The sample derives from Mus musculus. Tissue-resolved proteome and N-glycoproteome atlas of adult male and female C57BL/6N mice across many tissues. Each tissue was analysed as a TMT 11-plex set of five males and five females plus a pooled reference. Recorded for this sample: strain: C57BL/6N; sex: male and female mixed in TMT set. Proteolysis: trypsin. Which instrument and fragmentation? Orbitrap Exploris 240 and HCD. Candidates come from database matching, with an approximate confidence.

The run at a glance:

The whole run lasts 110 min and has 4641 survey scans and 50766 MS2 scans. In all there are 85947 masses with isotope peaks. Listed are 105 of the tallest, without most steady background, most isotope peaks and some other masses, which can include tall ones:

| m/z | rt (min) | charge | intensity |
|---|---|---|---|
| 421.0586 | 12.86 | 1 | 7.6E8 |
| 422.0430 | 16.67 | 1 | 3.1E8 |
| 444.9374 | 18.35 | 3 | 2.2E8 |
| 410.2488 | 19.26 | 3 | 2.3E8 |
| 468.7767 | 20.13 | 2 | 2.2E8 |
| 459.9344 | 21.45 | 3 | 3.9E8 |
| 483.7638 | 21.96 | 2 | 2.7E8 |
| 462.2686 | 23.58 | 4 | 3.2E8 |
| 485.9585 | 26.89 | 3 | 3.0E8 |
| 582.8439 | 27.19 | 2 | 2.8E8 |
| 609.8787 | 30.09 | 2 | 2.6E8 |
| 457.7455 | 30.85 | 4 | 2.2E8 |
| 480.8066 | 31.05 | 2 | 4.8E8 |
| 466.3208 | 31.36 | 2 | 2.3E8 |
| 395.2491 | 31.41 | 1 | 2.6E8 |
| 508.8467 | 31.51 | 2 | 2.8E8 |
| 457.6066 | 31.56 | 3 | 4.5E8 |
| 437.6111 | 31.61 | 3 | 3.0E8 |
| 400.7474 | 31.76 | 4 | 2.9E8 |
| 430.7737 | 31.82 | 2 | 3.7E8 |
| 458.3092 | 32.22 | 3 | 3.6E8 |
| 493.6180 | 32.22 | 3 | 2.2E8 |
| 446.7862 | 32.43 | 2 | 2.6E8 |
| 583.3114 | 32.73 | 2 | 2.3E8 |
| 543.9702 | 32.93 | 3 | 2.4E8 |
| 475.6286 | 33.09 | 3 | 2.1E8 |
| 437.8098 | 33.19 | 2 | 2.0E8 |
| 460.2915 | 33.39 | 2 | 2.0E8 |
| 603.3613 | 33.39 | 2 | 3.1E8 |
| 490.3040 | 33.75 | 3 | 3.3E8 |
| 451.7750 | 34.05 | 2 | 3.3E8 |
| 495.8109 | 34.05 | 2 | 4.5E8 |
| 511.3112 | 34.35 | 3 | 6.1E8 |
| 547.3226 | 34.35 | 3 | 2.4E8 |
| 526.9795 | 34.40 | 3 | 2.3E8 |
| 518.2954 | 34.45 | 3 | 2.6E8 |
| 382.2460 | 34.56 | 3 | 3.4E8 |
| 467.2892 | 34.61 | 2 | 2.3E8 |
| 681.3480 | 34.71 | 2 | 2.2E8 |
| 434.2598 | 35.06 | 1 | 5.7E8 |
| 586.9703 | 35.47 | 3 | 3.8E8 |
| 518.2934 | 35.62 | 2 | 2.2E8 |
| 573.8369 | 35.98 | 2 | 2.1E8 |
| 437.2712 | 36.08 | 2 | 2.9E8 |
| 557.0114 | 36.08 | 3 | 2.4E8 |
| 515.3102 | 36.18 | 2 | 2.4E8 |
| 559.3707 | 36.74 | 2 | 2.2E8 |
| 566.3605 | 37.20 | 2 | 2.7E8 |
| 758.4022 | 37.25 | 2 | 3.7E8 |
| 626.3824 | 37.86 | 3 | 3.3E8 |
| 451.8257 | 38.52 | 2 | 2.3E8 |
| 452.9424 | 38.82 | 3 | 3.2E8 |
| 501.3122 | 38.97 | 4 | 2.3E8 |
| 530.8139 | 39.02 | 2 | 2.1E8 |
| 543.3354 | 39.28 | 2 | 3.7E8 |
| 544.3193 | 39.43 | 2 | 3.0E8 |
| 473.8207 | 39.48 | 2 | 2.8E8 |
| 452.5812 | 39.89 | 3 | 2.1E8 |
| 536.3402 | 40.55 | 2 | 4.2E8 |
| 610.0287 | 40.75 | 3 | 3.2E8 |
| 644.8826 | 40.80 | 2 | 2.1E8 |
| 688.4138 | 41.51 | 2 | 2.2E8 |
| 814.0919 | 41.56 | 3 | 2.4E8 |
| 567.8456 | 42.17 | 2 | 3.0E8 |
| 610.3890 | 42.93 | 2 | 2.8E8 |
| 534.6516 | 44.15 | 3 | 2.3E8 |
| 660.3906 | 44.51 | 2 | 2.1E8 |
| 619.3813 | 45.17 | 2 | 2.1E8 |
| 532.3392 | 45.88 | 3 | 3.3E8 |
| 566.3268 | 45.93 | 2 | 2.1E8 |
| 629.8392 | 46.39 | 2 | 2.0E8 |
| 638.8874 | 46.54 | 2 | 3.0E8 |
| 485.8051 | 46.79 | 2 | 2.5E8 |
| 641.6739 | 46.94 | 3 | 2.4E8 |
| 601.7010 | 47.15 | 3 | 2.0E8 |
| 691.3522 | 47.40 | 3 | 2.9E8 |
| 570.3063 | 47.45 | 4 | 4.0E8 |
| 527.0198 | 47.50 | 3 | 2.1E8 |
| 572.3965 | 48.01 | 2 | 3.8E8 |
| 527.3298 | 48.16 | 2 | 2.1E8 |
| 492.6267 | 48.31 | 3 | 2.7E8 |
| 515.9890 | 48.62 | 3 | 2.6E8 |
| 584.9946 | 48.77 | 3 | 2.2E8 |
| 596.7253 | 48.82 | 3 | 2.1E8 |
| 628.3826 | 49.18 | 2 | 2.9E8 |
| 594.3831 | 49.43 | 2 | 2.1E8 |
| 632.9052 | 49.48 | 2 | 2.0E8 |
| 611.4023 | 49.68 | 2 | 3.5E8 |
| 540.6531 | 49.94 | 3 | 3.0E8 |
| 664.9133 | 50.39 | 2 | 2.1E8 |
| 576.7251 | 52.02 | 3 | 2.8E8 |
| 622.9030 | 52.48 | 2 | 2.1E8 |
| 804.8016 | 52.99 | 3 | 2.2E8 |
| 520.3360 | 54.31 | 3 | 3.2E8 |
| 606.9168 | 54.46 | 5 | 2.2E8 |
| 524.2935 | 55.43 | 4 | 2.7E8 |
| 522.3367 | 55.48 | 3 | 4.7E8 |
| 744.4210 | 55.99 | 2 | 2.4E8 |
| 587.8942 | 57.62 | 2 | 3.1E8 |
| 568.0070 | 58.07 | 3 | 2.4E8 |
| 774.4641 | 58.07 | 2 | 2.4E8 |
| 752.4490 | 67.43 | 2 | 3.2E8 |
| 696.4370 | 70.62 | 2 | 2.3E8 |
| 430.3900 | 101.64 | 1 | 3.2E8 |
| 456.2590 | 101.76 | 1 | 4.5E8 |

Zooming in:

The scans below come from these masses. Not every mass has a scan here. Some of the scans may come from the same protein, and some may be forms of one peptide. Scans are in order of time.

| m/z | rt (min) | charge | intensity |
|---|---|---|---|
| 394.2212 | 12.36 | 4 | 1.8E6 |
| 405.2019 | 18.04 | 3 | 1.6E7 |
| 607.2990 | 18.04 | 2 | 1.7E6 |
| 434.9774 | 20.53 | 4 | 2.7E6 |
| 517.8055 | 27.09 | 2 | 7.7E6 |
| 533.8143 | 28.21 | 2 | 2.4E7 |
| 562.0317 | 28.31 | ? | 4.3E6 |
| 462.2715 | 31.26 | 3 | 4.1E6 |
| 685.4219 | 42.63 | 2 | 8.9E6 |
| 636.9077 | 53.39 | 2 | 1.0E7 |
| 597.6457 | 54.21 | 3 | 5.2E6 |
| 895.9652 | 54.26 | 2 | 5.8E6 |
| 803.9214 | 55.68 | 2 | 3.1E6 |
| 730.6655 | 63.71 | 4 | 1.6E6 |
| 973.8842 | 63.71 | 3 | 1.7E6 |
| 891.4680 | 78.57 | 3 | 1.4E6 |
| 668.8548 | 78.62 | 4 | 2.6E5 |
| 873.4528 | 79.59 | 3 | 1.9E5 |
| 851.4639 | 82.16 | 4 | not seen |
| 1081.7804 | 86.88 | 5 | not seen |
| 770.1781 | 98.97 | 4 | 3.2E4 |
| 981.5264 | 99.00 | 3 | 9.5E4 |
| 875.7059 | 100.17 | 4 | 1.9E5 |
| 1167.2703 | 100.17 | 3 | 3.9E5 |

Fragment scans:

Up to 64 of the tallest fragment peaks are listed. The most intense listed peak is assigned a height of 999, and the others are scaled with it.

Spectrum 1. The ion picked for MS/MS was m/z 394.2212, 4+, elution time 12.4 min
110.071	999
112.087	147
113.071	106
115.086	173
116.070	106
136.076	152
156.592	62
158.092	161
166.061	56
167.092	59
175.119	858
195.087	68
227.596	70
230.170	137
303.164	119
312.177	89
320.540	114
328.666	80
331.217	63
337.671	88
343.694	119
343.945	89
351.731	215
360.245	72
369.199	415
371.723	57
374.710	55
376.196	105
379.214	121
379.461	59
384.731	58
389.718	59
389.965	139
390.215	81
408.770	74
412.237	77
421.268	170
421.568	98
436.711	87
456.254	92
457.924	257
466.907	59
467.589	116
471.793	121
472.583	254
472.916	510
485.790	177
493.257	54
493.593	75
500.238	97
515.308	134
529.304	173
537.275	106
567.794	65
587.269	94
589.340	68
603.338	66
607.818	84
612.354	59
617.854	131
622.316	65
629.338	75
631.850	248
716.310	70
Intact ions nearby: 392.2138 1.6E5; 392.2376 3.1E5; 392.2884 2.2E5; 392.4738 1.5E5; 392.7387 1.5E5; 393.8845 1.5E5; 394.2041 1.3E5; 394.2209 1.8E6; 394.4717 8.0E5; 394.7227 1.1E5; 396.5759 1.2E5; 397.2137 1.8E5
Identified fragments:
110.071 imm H
112.087 imm R-17
156.592 y_2^2
158.092 y_1-17
167.092 int GH-28
175.119 y_1
195.087 int GH
230.170 intact tag
312.177 y_2
351.731 b_2^2
369.199 y_3
389.718 p-18^4
389.965 p-17^4
390.215 p-17^4 iso1
421.268 b_3-17^2
421.568 b_7^3
436.711 y_7^2
485.790 b_4-17^2
500.238 y_4
529.304 b_5-17^2
587.269 y_5
603.338 b_6^2
631.850 b_7^2
716.310 y_6
Peptide: [TMT6plex]-K[TMT6plex]DRESMGHR
ID confidence: 0.99
Source protein: Heterogeneous nuclear ribonucleoprotein F (Hnrnpf, Q9Z2X1)

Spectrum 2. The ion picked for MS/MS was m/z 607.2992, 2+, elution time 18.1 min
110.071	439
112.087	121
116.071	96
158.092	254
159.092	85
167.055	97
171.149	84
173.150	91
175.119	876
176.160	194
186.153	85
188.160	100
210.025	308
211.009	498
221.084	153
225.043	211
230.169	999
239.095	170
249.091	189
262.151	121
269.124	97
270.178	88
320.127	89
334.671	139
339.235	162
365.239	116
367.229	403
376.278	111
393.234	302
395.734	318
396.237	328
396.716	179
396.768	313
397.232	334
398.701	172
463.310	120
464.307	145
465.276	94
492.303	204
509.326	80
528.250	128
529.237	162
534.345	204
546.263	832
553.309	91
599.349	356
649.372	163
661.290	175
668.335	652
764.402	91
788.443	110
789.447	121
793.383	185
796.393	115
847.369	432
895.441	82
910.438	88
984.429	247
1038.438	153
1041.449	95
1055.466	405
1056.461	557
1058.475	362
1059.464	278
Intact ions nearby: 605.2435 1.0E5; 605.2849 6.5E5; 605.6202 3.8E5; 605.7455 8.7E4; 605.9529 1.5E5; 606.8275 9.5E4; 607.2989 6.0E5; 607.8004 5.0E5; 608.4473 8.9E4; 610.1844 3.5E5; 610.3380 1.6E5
Identified fragments:
110.071 imm H
112.087 imm R-17
158.092 y_1-17
159.092 imm W
175.119 y_1
230.169 intact tag
339.235 a_1
367.229 b_1
398.701 b_4^2
528.250 y_4-18
529.237 y_4-17
546.263 y_4
553.309 b_2
661.290 y_5
668.335 b_3
796.393 b_4
847.369 y_6
910.438 b_5
Peptide: [TMT6plex]-HWDQNER
ID confidence: 0.99
Source protein: Amino acid transporter heavy chain SLC3A2 (Slc3a2, P10852)

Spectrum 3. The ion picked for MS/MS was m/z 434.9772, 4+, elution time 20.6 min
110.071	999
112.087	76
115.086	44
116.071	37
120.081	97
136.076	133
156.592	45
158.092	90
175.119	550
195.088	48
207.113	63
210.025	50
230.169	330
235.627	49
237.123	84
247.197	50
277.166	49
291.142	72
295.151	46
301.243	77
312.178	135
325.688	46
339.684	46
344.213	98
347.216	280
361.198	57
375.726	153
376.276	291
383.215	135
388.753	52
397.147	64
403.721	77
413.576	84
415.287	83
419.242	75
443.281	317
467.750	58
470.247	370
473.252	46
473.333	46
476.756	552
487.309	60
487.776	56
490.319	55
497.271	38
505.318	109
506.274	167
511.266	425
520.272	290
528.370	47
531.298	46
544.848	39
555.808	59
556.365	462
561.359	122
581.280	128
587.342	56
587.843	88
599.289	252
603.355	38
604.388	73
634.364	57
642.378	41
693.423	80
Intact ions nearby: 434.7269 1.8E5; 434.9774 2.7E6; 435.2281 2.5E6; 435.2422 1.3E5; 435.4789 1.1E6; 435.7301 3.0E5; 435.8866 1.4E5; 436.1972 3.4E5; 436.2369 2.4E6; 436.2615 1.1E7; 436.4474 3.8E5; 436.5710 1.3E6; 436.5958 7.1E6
Identified fragments:
110.071 imm H
112.087 imm R-17
156.592 y_2^2
158.092 y_1-17
175.119 y_1
195.088 int HG
230.169 intact tag
235.627 y_4^2
291.142 y_5-18^2
295.151 y_2-17
312.178 y_2
344.213 b_1
347.216 b_4^2
375.726 b_5^2
383.215 y_3
397.147 int HGSD
415.287 a_2
419.242 b_6^2
443.281 b_2
467.750 b_7-18^2
470.247 y_4
476.756 b_7^2
511.266 b_8-18^2
520.272 b_8^2
528.370 a_3
556.365 b_3
581.280 y_5-18
599.289 y_5
693.423 b_4
Peptide: [TMT6plex]-NVIHGSDSVESAHR
ID confidence: 0.99
Source protein: Nucleoside diphosphate kinase 3 (Nme3, Q9WV85)

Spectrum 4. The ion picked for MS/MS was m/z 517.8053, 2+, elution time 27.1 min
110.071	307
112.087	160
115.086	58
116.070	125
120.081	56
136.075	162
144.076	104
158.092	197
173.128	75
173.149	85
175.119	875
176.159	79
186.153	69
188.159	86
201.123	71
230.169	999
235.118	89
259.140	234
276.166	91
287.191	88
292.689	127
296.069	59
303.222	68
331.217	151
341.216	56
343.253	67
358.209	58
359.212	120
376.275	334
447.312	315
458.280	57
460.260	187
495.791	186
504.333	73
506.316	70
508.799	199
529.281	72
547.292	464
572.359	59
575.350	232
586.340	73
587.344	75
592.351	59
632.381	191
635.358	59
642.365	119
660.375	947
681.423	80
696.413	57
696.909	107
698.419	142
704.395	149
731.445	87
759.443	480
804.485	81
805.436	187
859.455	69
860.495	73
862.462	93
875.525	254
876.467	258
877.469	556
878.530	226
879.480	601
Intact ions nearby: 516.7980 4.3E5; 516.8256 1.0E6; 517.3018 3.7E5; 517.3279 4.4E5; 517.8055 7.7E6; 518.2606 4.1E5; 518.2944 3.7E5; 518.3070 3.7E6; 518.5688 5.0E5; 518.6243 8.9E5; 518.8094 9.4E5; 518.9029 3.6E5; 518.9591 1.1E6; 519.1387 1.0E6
Identified fragments:
112.087 imm R-17
158.092 y_1-17
175.119 y_1
230.169 intact tag
259.140 y_2-17
276.166 y_2
303.222 a_1
331.217 b_1
358.209 y_3-17
460.260 b_2
508.799 p-18^2
529.281 b_3-18
547.292 b_3
575.350 y_5
632.381 a_4
642.365 b_4-18
660.375 b_4
704.395 y_6
731.445 a_5
759.443 b_5
860.495 b_6
Peptide: [TMT6plex]-TESLVTR
ID confidence: 0.99
Source protein: Amino acid transporter heavy chain SLC3A2 (Slc3a2, P10852)

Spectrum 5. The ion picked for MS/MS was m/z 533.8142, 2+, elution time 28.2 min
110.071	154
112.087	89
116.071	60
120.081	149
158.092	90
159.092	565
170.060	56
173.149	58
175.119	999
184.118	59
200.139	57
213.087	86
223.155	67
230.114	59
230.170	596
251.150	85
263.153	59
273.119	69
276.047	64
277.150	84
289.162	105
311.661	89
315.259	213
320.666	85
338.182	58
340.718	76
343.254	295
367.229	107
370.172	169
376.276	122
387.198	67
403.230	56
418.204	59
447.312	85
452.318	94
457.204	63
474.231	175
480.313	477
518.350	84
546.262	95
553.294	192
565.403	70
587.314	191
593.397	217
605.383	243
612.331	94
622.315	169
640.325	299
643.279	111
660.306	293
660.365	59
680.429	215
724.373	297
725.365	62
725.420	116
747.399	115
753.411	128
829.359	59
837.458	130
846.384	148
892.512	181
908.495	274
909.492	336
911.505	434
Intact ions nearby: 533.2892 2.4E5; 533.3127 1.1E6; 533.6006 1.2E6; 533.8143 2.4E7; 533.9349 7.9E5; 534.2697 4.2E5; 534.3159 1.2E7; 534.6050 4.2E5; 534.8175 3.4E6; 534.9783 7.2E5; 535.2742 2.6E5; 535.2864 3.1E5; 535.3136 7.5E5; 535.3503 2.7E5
Identified fragments:
110.071 imm H
112.087 imm R-17
158.092 y_1-17
175.119 y_1
230.170 intact tag
273.119 y_2-17
315.259 a_1
338.182 int HIS
340.718 b_4^2
343.254 b_1
370.172 y_3-17
387.198 y_3
452.318 a_2
457.204 y_4-17
474.231 y_4
480.313 b_2
565.403 a_3
587.314 y_5
593.397 b_3
680.429 b_4
724.373 y_6
892.512 b_6
Peptide: [TMT6plex]-LHISPDR
ID confidence: 0.98
Source protein: Macrophage migration inhibitory factor (Mif, P34884)
Further peaks fit a co-eluting peptide: [TMT6plex]-HGESLWNQENR [z=3] - y_2 289.162, y_3 418.204, y_4 546.262, b_3 553.294, b_4 640.325, y_5 660.306, b_5 753.411, y_6 846.384

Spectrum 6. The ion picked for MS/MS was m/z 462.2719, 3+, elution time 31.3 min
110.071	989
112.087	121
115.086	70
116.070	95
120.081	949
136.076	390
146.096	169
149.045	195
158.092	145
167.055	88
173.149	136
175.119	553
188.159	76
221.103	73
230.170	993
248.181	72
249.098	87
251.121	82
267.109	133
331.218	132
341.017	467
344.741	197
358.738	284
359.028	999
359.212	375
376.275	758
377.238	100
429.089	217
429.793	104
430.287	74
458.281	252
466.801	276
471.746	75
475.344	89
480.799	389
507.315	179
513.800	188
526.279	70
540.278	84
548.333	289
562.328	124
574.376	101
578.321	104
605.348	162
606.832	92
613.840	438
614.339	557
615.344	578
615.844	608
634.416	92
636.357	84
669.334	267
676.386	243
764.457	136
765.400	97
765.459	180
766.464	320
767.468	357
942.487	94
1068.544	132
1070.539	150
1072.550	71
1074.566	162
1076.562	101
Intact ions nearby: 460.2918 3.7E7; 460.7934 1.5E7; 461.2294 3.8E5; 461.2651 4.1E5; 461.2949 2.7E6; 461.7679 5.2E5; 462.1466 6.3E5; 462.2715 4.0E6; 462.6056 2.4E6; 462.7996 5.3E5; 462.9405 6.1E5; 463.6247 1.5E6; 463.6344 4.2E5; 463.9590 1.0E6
Identified fragments:
112.087 imm R-17
120.081 imm F
136.076 imm Y
158.092 y_1-17
175.119 y_1
230.170 intact tag
331.218 a_1
358.738 b_2^2
359.212 b_1
480.799 b_4^2
513.800 y_6^2
562.328 b_5^2
669.334 y_5
Peptide: [TMT6plex]-EK[TMT6plex]PFYSR
ID confidence: 0.95
Source protein: Nucleoside diphosphate kinase 3 (Nme3, Q9WV85)

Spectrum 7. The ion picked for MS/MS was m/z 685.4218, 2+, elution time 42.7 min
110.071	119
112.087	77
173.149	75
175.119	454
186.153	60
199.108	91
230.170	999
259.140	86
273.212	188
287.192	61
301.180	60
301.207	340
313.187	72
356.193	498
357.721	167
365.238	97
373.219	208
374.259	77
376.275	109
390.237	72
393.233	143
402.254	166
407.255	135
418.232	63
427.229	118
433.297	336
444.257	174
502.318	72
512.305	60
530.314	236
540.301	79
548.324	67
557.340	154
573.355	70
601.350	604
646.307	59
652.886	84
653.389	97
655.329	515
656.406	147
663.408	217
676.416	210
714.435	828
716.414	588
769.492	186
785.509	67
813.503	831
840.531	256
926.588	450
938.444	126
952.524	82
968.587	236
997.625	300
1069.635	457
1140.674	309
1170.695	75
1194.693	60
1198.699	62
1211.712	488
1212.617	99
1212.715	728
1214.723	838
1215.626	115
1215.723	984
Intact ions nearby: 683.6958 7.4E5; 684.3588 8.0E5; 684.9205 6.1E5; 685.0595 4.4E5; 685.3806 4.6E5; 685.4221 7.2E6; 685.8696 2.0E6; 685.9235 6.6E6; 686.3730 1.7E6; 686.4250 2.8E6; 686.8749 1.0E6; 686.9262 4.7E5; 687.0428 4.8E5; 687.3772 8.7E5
Identified fragments:
112.087 imm R-17
175.119 y_1
199.108 int PT
230.170 intact tag
259.140 y_2-17
273.212 a_1
301.207 b_1
313.187 int QAL
356.193 y_3-17
373.219 y_3
374.259 a_2
402.254 b_2
427.229 y_4-17
444.257 y_4
502.318 a_3
512.305 b_3-18
530.314 b_3
557.340 y_5
573.355 a_4
601.350 b_4
656.406 y_6
676.416 p-18^2
714.435 b_5
769.492 y_7
785.509 a_6
813.503 b_6
840.531 y_8
926.588 b_7
968.587 y_9
997.625 b_8
1069.635 y_10
Peptide: [TMT6plex]-ATQALVLAPTR
ID confidence: 0.99
Source protein: Eukaryotic initiation factor 4A-I (Eif4a1, P60843)

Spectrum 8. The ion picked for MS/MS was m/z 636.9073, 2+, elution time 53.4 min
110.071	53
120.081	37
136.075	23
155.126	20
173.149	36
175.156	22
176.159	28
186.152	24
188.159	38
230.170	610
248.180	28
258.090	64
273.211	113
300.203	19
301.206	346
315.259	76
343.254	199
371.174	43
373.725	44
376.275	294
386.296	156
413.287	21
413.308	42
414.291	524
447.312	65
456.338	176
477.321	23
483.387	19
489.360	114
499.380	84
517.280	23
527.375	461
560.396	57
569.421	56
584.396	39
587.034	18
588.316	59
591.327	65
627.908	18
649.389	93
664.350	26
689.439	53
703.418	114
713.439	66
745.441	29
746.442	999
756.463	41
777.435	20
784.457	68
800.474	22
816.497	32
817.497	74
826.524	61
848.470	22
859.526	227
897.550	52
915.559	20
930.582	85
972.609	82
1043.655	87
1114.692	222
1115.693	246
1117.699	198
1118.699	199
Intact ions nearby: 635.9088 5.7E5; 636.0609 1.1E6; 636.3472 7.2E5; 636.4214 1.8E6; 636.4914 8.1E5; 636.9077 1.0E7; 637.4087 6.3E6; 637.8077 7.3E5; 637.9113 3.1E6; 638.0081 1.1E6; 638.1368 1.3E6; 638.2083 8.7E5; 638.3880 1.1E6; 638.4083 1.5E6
Identified fragments:
230.170 intact tag
258.090 int PC[Carbamidomethyl]
273.211 a_1
301.206 b_1
371.174 int LPC[Carbamidomethyl]
373.725 y_4^2
376.275 y_1
386.296 a_2
414.291 b_2
489.360 y_2
499.380 a_3
527.375 b_3
627.908 p-18^2
649.389 y_3
746.442 y_4
756.463 a_5
784.457 b_5
859.526 y_5
897.550 b_6
972.609 y_6
Peptide: [TMT6plex]-AILPC[Carbamidomethyl]IK[TMT6plex]
ID confidence: 0.50
Other candidates: [TMT6plex]-AIIPC[Carbamidomethyl]IK[TMT6plex] (prob. 0.50)
Source protein: Eukaryotic initiation factor 4A-I (Eif4a1, P60843) (or a close relative)

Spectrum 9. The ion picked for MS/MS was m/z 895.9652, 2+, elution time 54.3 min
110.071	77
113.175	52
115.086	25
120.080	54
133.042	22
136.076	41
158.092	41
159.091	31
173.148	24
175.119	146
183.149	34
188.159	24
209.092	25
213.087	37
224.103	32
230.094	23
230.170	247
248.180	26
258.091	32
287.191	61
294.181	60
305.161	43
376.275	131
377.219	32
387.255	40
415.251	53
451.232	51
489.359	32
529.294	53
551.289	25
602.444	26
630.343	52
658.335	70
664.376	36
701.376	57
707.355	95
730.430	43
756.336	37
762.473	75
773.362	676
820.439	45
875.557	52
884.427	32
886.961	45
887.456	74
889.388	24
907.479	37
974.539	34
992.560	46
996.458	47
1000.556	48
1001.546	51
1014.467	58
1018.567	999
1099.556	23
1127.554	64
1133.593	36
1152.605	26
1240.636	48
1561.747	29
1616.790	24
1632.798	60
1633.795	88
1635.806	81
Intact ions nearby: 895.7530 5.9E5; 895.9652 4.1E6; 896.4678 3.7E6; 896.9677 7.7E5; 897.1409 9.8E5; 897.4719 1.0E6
Identified fragments:
120.080 imm F
158.092 y_1-17
175.119 y_1
213.087 int DP
230.170 intact tag
287.191 b_1
305.161 y_2-17
387.255 a_2
415.251 b_2
529.294 b_3
551.289 y_4
630.343 a_4
658.335 b_4
664.376 y_5
756.336 b_5-17
773.362 b_5
886.961 p-18^2
887.456 p-17^2
996.458 b_8-18
1000.556 y_9-18
1001.546 y_9-17
1014.467 b_8
1018.567 y_9
1099.556 a_9
1127.554 b_9
1133.593 y_10
1240.636 b_10
Peptide: [TMT6plex]-GQNEDPGSLLTQFR
ID confidence: 0.99
Source protein: Amino acid transporter heavy chain SLC3A2 (Slc3a2, P10852)

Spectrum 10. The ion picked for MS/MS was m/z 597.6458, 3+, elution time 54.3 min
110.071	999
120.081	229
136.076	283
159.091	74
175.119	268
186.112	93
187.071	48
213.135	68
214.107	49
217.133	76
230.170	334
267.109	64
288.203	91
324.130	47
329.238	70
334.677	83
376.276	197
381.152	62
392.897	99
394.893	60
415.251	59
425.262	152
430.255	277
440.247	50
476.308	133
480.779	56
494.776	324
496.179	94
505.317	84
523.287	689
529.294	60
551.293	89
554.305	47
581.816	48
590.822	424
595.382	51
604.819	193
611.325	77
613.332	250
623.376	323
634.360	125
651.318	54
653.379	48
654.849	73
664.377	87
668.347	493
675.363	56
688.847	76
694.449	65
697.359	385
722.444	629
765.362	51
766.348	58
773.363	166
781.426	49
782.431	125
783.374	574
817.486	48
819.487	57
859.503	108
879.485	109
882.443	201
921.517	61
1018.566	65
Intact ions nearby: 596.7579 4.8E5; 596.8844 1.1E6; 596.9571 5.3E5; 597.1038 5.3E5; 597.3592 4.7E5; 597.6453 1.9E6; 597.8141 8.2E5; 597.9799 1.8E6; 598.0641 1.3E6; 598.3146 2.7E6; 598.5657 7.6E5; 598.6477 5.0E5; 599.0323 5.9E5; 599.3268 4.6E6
The same neutral mass as scan 9, in a different charge state and at about the same time. The peaks in common include scan 9's b_2, b_3, b_5, y_1, y_4, y_5 and y_9.
Identified fragments:
120.081 imm F
175.119 y_1
230.170 intact tag
415.251 b_2
529.294 b_3
551.293 y_4
664.377 y_5
688.847 y_12^2
773.363 b_5
921.517 y_8
1018.566 y_9
Peptide: [TMT6plex]-GQNEDPGSLLTQFR
ID confidence: 0.90
Source protein: Amino acid transporter heavy chain SLC3A2 (Slc3a2, P10852)

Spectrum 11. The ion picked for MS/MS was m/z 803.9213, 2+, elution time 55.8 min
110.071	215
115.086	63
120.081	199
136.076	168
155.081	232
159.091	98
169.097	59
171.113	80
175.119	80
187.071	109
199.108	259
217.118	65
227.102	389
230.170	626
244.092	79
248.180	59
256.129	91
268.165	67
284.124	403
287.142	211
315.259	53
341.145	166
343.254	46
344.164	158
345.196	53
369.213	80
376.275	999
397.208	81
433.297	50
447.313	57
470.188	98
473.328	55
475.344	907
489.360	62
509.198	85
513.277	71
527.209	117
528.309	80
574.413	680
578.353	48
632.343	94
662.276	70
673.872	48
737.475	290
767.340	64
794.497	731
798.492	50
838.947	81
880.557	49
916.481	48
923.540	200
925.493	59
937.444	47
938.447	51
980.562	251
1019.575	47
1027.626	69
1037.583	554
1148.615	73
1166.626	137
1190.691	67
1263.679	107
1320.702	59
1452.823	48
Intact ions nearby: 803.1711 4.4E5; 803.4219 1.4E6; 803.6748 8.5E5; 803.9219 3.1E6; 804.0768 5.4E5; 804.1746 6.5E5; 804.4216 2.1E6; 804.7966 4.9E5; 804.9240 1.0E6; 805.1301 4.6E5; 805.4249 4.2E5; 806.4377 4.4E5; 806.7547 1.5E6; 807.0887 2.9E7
Identified fragments:
136.076 imm Y
155.081 int GP
171.113 int LG
187.071 int EG
199.108 int PE-28
227.102 int PE
230.170 intact tag
244.092 int EGG
268.165 int LGP
284.124 int GPE
287.142 b_2
341.145 int GPEG
344.164 b_3
376.275 y_1
397.208 int LGPE
470.188 int PEGGE
475.344 y_2
527.209 int PEGGEG
574.413 y_3
632.343 y_10^2
737.475 y_4
794.497 y_5
923.540 y_6
980.562 y_7
1019.575 y_8-18
1037.583 y_8
1148.615 y_9-18
1166.626 y_9
1263.679 y_10
1320.702 y_11
Peptide: [Acetyl]-MLGPEGGEGYVVK[TMT6plex]
ID confidence: 0.99
Source protein: Heterogeneous nuclear ribonucleoprotein F (Hnrnpf, Q9Z2X1)

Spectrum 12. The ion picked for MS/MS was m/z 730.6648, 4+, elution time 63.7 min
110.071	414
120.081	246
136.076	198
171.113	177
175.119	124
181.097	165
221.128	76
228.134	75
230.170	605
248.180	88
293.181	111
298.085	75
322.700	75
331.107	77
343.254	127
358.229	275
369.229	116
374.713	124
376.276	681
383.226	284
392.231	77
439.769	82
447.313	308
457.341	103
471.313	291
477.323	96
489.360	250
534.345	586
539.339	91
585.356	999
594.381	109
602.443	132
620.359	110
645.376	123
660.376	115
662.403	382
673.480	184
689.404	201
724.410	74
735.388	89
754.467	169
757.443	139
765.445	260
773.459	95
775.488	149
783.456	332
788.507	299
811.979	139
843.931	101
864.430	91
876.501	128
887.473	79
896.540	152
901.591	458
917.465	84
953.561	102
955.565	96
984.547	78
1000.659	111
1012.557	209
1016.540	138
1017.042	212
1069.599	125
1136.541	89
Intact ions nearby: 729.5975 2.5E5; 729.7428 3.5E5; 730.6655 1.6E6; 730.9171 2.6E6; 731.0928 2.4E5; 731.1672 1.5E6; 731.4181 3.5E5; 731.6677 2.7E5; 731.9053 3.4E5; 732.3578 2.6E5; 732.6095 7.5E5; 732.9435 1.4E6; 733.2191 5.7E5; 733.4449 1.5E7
Identified fragments:
120.081 imm F
171.113 int LG
228.134 int IN
230.170 intact tag
322.700 y_4-18^2
358.229 b_1
376.276 y_1
447.313 y_2
471.313 b_2
534.345 y_3
585.356 b_3
620.359 int DFK[TMT6plex]
645.376 y_4-17
662.403 y_4
735.388 int DFK[TMT6plex]D
754.467 y_9^2
765.445 b_5-18
775.488 y_5
783.456 b_5
811.979 y_10^2
876.501 y_11^2
896.540 b_6
953.561 b_7
1012.557 y_14^2
1016.540 b_14^2
1017.042 b_14^2 iso1
Peptide: [TMT6plex]-QINPTLGSQEDFK[TMT6plex]DLLQSAK[TMT6plex]
ID confidence: 0.99
Source protein: Amino acid transporter heavy chain SLC3A2 (Slc3a2, P10852)

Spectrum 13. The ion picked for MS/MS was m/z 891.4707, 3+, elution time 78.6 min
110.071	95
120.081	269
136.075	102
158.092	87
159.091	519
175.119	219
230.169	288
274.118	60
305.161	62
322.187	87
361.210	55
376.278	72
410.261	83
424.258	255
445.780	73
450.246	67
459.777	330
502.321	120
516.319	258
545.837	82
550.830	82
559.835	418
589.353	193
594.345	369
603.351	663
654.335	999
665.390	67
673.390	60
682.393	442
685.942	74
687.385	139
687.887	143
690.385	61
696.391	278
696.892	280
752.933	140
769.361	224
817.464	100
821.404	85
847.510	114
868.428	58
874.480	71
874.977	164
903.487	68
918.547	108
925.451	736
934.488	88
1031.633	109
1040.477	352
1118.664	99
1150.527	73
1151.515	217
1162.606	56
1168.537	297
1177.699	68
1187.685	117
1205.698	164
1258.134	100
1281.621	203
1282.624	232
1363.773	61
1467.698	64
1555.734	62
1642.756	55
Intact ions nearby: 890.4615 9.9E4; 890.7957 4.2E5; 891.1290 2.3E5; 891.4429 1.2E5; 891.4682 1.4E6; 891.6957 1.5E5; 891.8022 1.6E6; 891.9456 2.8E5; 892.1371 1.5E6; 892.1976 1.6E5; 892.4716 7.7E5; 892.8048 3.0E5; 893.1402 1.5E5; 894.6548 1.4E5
Identified fragments:
120.081 imm F
158.092 y_1-17
159.091 imm W
175.119 y_1
230.169 intact tag
274.118 int SW
305.161 y_2-17
322.187 y_2
361.210 b_1
424.258 b_3^2
450.246 y_3
459.777 b_4^2
516.319 b_5^2
550.830 b_6-18^2
559.835 b_6^2
594.345 b_7-18^2
603.351 b_7^2
654.335 y_5
687.385 b_8-18^2
687.887 b_8-18^2 iso1
696.391 b_8^2
696.892 b_8^2 iso1
752.933 b_9^2
769.361 y_6
847.510 b_3
868.428 y_7
874.480 b_11^2
918.547 b_4
925.451 y_8
1031.633 b_5
1040.477 y_9
1118.664 b_6
1150.527 y_10-18
1151.515 y_10-17
1168.537 y_10
1177.699 a_7
1187.685 b_7-18
1205.698 b_7
1281.621 y_11
1282.624 y_11 iso1
1467.698 y_12
Peptide: [TMT6plex]-MK[TMT6plex]EALSSWLQDGVDGFQFR
ID confidence: 0.99
Source protein: Amino acid transporter heavy chain SLC3A2 (Slc3a2, P10852)

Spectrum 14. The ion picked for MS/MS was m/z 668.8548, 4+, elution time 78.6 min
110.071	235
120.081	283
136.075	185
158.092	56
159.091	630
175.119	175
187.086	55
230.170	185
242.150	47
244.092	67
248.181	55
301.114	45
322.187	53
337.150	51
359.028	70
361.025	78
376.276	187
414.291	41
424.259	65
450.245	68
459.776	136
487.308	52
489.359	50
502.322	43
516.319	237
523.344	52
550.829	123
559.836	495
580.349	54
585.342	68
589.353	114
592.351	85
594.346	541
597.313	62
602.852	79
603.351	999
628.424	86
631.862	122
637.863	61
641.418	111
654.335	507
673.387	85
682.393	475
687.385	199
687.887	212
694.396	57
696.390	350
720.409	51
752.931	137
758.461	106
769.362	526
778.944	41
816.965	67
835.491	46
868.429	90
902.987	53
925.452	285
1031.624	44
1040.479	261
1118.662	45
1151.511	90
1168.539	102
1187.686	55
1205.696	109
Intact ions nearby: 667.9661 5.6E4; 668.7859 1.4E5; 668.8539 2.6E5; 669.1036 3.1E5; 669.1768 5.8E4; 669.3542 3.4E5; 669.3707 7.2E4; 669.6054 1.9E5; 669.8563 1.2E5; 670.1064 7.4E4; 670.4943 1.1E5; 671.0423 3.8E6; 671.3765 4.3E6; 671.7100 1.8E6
The same neutral mass as scan 13, at another charge and at about the same time. Recurring here: that scan's y_2, y_3, y_5, y_6, y_7, y_8, y_9 and y_10.
Identified fragments:
120.081 imm F
158.092 y_1-17
159.091 imm W
175.119 y_1
230.170 intact tag
242.150 int LQ
244.092 int QD
301.114 int QDG
322.187 y_2
424.259 b_3^2
450.245 y_3
459.776 b_4^2
487.308 int K[TMT6plex]E
516.319 b_5^2
550.829 b_6-18^2
559.836 b_6^2
594.346 b_7-18^2
597.313 y_4
603.351 b_7^2
654.335 y_5
687.385 b_8-18^2
687.887 b_8-18^2 iso1
696.390 b_8^2
752.931 b_9^2
769.362 y_6
816.965 b_10^2
868.429 y_7
902.987 b_12^2
925.452 y_8
1031.624 b_5
1040.479 y_9
1118.662 b_6
1151.511 y_10-17
1168.539 y_10
1187.686 b_7-18
1205.696 b_7
Peptide: [TMT6plex]-MK[TMT6plex]EALSSWLQDGVDGFQFR
ID confidence: 0.99
Source protein: Amino acid transporter heavy chain SLC3A2 (Slc3a2, P10852)

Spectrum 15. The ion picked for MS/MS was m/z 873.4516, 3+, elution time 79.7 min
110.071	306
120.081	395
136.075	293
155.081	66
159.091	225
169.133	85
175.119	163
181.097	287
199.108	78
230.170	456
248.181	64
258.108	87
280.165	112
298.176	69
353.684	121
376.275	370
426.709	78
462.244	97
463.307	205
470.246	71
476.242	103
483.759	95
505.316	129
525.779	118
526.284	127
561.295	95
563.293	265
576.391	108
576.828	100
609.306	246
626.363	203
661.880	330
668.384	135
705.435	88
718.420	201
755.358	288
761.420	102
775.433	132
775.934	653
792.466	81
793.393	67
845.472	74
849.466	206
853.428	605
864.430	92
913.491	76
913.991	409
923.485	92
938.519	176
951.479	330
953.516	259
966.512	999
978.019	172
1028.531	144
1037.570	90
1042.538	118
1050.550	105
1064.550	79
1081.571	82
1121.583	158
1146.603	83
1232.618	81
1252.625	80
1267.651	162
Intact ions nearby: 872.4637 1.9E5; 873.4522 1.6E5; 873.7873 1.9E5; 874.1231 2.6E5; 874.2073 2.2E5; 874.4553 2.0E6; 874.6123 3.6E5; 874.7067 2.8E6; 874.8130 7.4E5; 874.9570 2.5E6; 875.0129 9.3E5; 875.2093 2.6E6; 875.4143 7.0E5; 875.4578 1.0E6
Identified fragments:
110.071 imm H
136.075 imm Y
159.091 imm W
175.119 y_1
230.170 intact tag
470.246 y_4
668.384 y_6
755.358 b_5
923.485 y_17-18^2
951.479 b_7
953.516 y_9
1050.550 b_8
1064.550 y_10-17
1081.571 y_10
1121.583 b_9
1252.625 b_10
1267.651 y_11
Peptide: [TMT6plex]-YMSSGPVVAMVWQGLDVVHASR
ID confidence: 0.99
Source protein: Nucleoside diphosphate kinase 3 (Nme3, Q9WV85)

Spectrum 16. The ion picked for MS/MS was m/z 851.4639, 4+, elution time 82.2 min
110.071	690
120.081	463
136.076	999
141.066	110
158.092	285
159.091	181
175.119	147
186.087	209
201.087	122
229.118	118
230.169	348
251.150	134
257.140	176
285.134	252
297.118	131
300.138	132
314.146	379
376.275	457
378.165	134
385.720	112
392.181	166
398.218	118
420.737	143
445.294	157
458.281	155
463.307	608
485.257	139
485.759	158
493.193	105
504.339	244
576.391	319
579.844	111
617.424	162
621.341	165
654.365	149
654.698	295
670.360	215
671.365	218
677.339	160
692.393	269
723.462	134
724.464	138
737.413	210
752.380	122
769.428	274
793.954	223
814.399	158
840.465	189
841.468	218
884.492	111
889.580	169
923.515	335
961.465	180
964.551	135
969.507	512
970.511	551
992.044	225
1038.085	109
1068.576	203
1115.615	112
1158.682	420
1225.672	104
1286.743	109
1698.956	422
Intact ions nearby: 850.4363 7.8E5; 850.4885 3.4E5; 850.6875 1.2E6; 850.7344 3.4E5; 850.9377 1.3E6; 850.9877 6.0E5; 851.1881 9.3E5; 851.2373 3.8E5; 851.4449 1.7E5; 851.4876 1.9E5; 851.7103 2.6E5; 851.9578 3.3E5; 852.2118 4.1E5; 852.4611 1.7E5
Identified fragments:
110.071 imm H
120.081 imm F
158.092 y_1-17
175.119 y_1
230.169 intact tag
398.218 int IFH
677.339 y_6
737.413 b_9^2
793.954 b_10^2
814.399 y_7
961.465 y_8
964.551 b_13^2
969.507 b_7-18
970.511 b_7-18 iso1
1115.615 b_16^2
Peptide: [TMT6plex]-LALSEEDK[TMT6plex]EIIIDSTNVIFHC[Carbamidomethyl]AATVR
ID confidence: 0.90
Source protein: Fatty acyl-CoA reductase 1 (Far1, Q922J9)
Further peaks fit a co-eluting peptide: [TMT6plex]-VEPDVAEVVGYQWLSPSEATEC[Carbamidomethyl]FLSK[TMT6plex] [z=4] - y_1 376.275, b_2 458.281, y_2 463.307, y_3 576.391, b_4 670.360, y_4 723.462, b_5 769.428, b_6 840.465, b_8 1068.576

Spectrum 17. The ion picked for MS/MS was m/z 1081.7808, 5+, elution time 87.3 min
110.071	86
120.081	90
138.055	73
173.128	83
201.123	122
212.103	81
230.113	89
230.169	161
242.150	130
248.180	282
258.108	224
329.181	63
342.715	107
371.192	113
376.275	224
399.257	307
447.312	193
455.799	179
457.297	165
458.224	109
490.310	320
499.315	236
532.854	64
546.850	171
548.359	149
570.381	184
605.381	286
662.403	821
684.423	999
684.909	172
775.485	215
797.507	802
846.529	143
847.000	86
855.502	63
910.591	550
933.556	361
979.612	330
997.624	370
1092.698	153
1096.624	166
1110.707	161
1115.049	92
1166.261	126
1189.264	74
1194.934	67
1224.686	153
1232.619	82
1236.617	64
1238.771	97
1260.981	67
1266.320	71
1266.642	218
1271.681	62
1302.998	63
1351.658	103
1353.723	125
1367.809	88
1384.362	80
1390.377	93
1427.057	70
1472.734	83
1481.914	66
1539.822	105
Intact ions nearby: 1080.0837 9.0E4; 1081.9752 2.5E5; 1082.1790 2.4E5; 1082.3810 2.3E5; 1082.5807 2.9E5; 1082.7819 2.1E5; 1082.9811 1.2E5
Identified fragments: no assignments
Peptide: no confident match

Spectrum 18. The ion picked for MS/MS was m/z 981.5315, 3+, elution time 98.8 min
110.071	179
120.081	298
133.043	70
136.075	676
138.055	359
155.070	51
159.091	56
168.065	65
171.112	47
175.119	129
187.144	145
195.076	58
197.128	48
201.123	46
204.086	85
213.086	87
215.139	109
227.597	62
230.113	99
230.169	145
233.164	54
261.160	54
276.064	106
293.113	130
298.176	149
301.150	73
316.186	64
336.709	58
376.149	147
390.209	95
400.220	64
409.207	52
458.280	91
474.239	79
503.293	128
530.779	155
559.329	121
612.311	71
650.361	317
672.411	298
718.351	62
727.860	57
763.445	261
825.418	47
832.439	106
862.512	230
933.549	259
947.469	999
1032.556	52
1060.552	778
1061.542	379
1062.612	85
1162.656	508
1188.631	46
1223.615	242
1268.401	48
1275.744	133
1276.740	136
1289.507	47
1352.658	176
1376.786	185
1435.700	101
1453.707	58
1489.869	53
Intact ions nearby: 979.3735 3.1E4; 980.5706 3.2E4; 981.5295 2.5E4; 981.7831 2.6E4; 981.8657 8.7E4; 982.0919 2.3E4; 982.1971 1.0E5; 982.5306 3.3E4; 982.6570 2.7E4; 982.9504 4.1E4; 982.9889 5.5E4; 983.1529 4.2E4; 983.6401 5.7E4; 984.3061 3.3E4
Identified fragments:
120.081 imm F
133.043 imm C(cam)
136.075 imm Y
171.112 int AV
175.119 y_1
187.144 int TL-28
197.128 int TL-18
215.139 int TL
230.113 int TQ
230.169 intact tag
233.164 int IF-28
261.160 int IF
276.064 int C[Carbamidomethyl]D
293.113 int YE
298.176 int TLT-18
301.150 int TQA
316.186 int TLT
390.209 y_3
400.220 int TQAV
458.280 b_2
503.293 y_4
559.329 b_3
650.361 y_5
672.411 b_4
763.445 y_6
832.439 b_5
862.512 y_7
933.549 y_8
947.469 b_6
1032.556 a_7
1060.552 b_7
1162.656 y_10
1223.615 b_8
1275.744 y_11
1276.740 y_11 iso1
1352.658 b_9
1376.786 y_12
1435.700 b_10-18
1453.707 b_10
1489.869 y_13
Peptide: [TMT6plex]-LDTLC[Carbamidomethyl]DLYETLTITQAVIFINTR
ID confidence: 0.50
Other candidates: [TMT6plex]-LDTLC[Carbamidomethyl]DLYETLTITQAVIFLNTR (prob. 0.50)
Source protein: Eukaryotic initiation factor 4A-I (Eif4a1, P60843) (or a close relative)

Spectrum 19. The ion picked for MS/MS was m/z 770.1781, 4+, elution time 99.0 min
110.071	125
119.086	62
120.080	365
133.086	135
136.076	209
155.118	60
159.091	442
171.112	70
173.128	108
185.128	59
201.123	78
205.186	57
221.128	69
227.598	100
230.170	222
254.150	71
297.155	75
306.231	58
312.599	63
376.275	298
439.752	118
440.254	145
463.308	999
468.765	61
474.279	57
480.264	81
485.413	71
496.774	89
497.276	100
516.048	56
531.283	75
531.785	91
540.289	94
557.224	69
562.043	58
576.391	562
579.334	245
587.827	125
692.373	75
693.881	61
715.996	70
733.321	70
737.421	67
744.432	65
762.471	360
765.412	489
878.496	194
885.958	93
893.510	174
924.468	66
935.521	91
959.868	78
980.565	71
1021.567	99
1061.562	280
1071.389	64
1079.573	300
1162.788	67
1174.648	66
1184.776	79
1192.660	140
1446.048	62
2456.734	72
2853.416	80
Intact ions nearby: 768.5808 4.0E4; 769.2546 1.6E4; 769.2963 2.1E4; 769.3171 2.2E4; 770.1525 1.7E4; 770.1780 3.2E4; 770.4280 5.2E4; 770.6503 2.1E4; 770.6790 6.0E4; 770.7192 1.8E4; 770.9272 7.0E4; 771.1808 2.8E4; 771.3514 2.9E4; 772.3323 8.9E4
Identified fragments:
120.080 imm F
136.076 imm Y
159.091 imm W
171.112 int IG
173.128 int SI-28
185.128 int LA
201.123 int SI
230.170 intact tag
376.275 y_1
463.308 y_2
480.264 b_2
576.391 y_3
579.334 b_3
737.421 a_4
762.471 y_4
765.412 b_4
878.496 b_5
935.521 b_6
1061.562 b_8-18
1079.573 b_8
1174.648 b_9-18
1192.660 b_9
Peptide: [TMT6plex]-YSVWIGGSILASLSTFQQM[Oxidation]WISK[TMT6plex] at M+1
ID confidence: 0.90
Source protein: Actin, cytoplasmic 2 (Actg1, P63260) (or a close relative)

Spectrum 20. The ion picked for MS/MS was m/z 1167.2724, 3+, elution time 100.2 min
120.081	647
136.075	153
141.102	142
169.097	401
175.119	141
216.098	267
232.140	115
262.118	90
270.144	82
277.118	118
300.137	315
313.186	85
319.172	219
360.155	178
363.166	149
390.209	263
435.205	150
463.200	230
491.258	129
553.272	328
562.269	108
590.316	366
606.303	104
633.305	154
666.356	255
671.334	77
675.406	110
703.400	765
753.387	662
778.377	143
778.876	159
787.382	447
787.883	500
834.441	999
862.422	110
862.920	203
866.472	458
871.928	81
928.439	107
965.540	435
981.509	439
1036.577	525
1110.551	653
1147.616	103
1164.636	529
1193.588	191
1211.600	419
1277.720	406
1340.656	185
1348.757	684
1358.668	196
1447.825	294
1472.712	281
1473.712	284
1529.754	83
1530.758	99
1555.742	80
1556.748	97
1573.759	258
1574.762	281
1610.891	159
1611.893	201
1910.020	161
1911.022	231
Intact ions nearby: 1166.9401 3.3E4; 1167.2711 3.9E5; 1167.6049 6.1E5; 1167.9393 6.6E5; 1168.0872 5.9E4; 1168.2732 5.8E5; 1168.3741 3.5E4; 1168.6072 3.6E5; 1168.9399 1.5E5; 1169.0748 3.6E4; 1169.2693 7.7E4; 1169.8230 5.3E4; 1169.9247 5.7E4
Identified fragments:
120.081 imm F
136.075 imm Y
141.102 int PA-28
169.097 int PA
175.119 y_1
216.098 int ASG
232.140 y_2
262.118 int FN
277.118 int FE
313.186 int AIQ
319.172 y_3
363.166 int TFN
390.209 y_4
553.272 y_5
590.316 b_3
666.356 y_6
675.406 a_4
703.400 b_4
753.387 y_7
834.441 b_5
866.472 y_8
965.540 y_9
981.509 b_6
1036.577 y_10
1110.551 b_7
1147.616 y_11-17
1164.636 y_11
1193.588 b_8-18
1211.600 b_8
1277.720 y_12
1340.656 b_9-18
1348.757 y_13
1358.668 b_9
1447.825 y_14
1472.712 b_10
1473.712 b_10 iso1
1610.891 y_15
1611.893 y_15 iso1
Peptide: [TMT6plex]-MTQIMFETFNVPAM[Oxidation]YVAIQAVLSLYASGR at M+3
ID confidence: 0.45
Source protein: Actin, alpha skeletal muscle (Acta1, P68134) (or a close relative), if the peptide is right

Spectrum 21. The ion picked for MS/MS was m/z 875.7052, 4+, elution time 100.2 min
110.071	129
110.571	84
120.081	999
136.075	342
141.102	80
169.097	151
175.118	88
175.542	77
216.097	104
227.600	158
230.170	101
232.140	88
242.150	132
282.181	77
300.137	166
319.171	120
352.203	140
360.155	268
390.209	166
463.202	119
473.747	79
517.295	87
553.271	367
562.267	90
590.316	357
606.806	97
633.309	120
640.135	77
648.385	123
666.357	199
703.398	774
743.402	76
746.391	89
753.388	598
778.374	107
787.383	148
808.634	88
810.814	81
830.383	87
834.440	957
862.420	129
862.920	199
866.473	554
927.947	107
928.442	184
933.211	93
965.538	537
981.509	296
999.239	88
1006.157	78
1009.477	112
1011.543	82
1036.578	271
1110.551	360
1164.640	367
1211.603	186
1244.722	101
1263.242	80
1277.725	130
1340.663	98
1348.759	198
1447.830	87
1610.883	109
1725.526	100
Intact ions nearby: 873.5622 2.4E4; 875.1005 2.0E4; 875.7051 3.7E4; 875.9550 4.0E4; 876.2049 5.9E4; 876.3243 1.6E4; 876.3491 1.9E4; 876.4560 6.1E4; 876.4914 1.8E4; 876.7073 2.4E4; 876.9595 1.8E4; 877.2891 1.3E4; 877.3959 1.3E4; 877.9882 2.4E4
Identified fragments:
120.081 imm F
136.075 imm Y
141.102 int PA-28
169.097 int PA
175.118 y_1
216.097 int ASG
230.170 intact tag
232.140 y_2
242.150 int QI
319.171 y_3
390.209 y_4
553.271 y_5
590.316 b_3
666.357 y_6
703.398 b_4
753.388 y_7
834.440 b_5
866.473 y_8
965.538 y_9
981.509 b_6
1036.578 y_10
1110.551 b_7
1164.640 y_11
1211.603 b_8
1277.725 y_12
1340.663 b_9-18
1348.759 y_13
1447.830 y_14
1610.883 y_15
Peptide: [TMT6plex]-MTQIMFETFNVPAM[Oxidation]YVAIQAVLSLYASGR at M+3
ID confidence: 0.95
Source protein: Actin, alpha skeletal muscle (Acta1, P68134) (or a close relative)

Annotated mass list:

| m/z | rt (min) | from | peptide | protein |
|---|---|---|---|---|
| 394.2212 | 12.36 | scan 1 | [TMT6plex]-K[TMT6plex]DRESMGHR | Hnrnpf |
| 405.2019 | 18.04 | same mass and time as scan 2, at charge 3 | [TMT6plex]-HWDQNER | Slc3a2 |
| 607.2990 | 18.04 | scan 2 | [TMT6plex]-HWDQNER | Slc3a2 |
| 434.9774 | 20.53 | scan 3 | [TMT6plex]-NVIHGSDSVESAHR | Nme3 |
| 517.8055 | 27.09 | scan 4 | [TMT6plex]-TESLVTR | Slc3a2 |
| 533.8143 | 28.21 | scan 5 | [TMT6plex]-LHISPDR | Mif |
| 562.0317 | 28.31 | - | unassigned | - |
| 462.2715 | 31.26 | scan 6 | [TMT6plex]-EK[TMT6plex]PFYSR | Nme3 |
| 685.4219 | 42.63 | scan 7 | [TMT6plex]-ATQALVLAPTR | Eif4a1 |
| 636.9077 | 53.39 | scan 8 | [TMT6plex]-AILPC[Carbamidomethyl]IK[TMT6plex] (I or L uncertain) | Eif4a1 (or a close relative) |
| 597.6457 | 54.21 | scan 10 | [TMT6plex]-GQNEDPGSLLTQFR | Slc3a2 |
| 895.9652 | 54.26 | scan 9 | [TMT6plex]-GQNEDPGSLLTQFR | Slc3a2 |
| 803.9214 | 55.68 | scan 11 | [Acetyl]-MLGPEGGEGYVVK[TMT6plex] | Hnrnpf |
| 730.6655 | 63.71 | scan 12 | [TMT6plex]-QINPTLGSQEDFK[TMT6plex]DLLQSAK[TMT6plex] | Slc3a2 |
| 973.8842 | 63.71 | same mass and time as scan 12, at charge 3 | [TMT6plex]-QINPTLGSQEDFK[TMT6plex]DLLQSAK[TMT6plex] | Slc3a2 |
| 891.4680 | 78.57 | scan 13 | [TMT6plex]-MK[TMT6plex]EALSSWLQDGVDGFQFR | Slc3a2 |
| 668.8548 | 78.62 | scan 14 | [TMT6plex]-MK[TMT6plex]EALSSWLQDGVDGFQFR | Slc3a2 |
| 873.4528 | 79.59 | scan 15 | [TMT6plex]-YMSSGPVVAMVWQGLDVVHASR | Nme3 |
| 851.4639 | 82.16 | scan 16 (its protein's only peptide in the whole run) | [TMT6plex]-LALSEEDK[TMT6plex]EIIIDSTNVIFHC[Carbamidomethyl]AATVR | Far1 (rests on one peptide) |
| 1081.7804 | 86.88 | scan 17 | unassigned | - |
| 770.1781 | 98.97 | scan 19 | [TMT6plex]-YSVWIGGSILASLSTFQQM[Oxidation]WISK[TMT6plex] at M+1 | Actg1 (or a close relative) |
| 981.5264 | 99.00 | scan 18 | [TMT6plex]-LDTLC[Carbamidomethyl]DLYETLTITQAVIFINTR (I or L uncertain) | Eif4a1 (or a close relative) |
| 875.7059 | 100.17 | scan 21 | [TMT6plex]-MTQIMFETFNVPAM[Oxidation]YVAIQAVLSLYASGR at M+3 | Acta1 (or a close relative) |
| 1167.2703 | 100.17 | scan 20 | [TMT6plex]-MTQIMFETFNVPAM[Oxidation]YVAIQAVLSLYASGR at M+3 (only a guess) | Acta1 (or a close relative), if the peptide is right |

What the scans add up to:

- Scans 1 and 11: 2 peptides of Heterogeneous nuclear ribonucleoprotein F (Hnrnpf, Q9Z2X1). These scans cover residues 2-14 and 73-81 of its 415 residues.
- Scans 2, 4, 9, 10, 12, 13 and 14: 5 peptides of Amino acid transporter heavy chain SLC3A2 (Slc3a2, P10852). These scans cover residues 172-191, 224-242, 309-315, 404-417 and 449-455 of its 526 residues.
- Scans 3, 6 and 15: 3 peptides of Nucleoside diphosphate kinase 3 (Nme3, Q9WV85). These scans cover residues 74-80, 84-105 and 132-145 of its 169 residues.
- Scans 7, 8 and 18: 3 peptides of Eukaryotic initiation factor 4A-I (Eif4a1, P60843). These scans cover residues 62-68, 100-110 and 260-282 of its 406 residues. 2 of the peptides could also come from a close relative.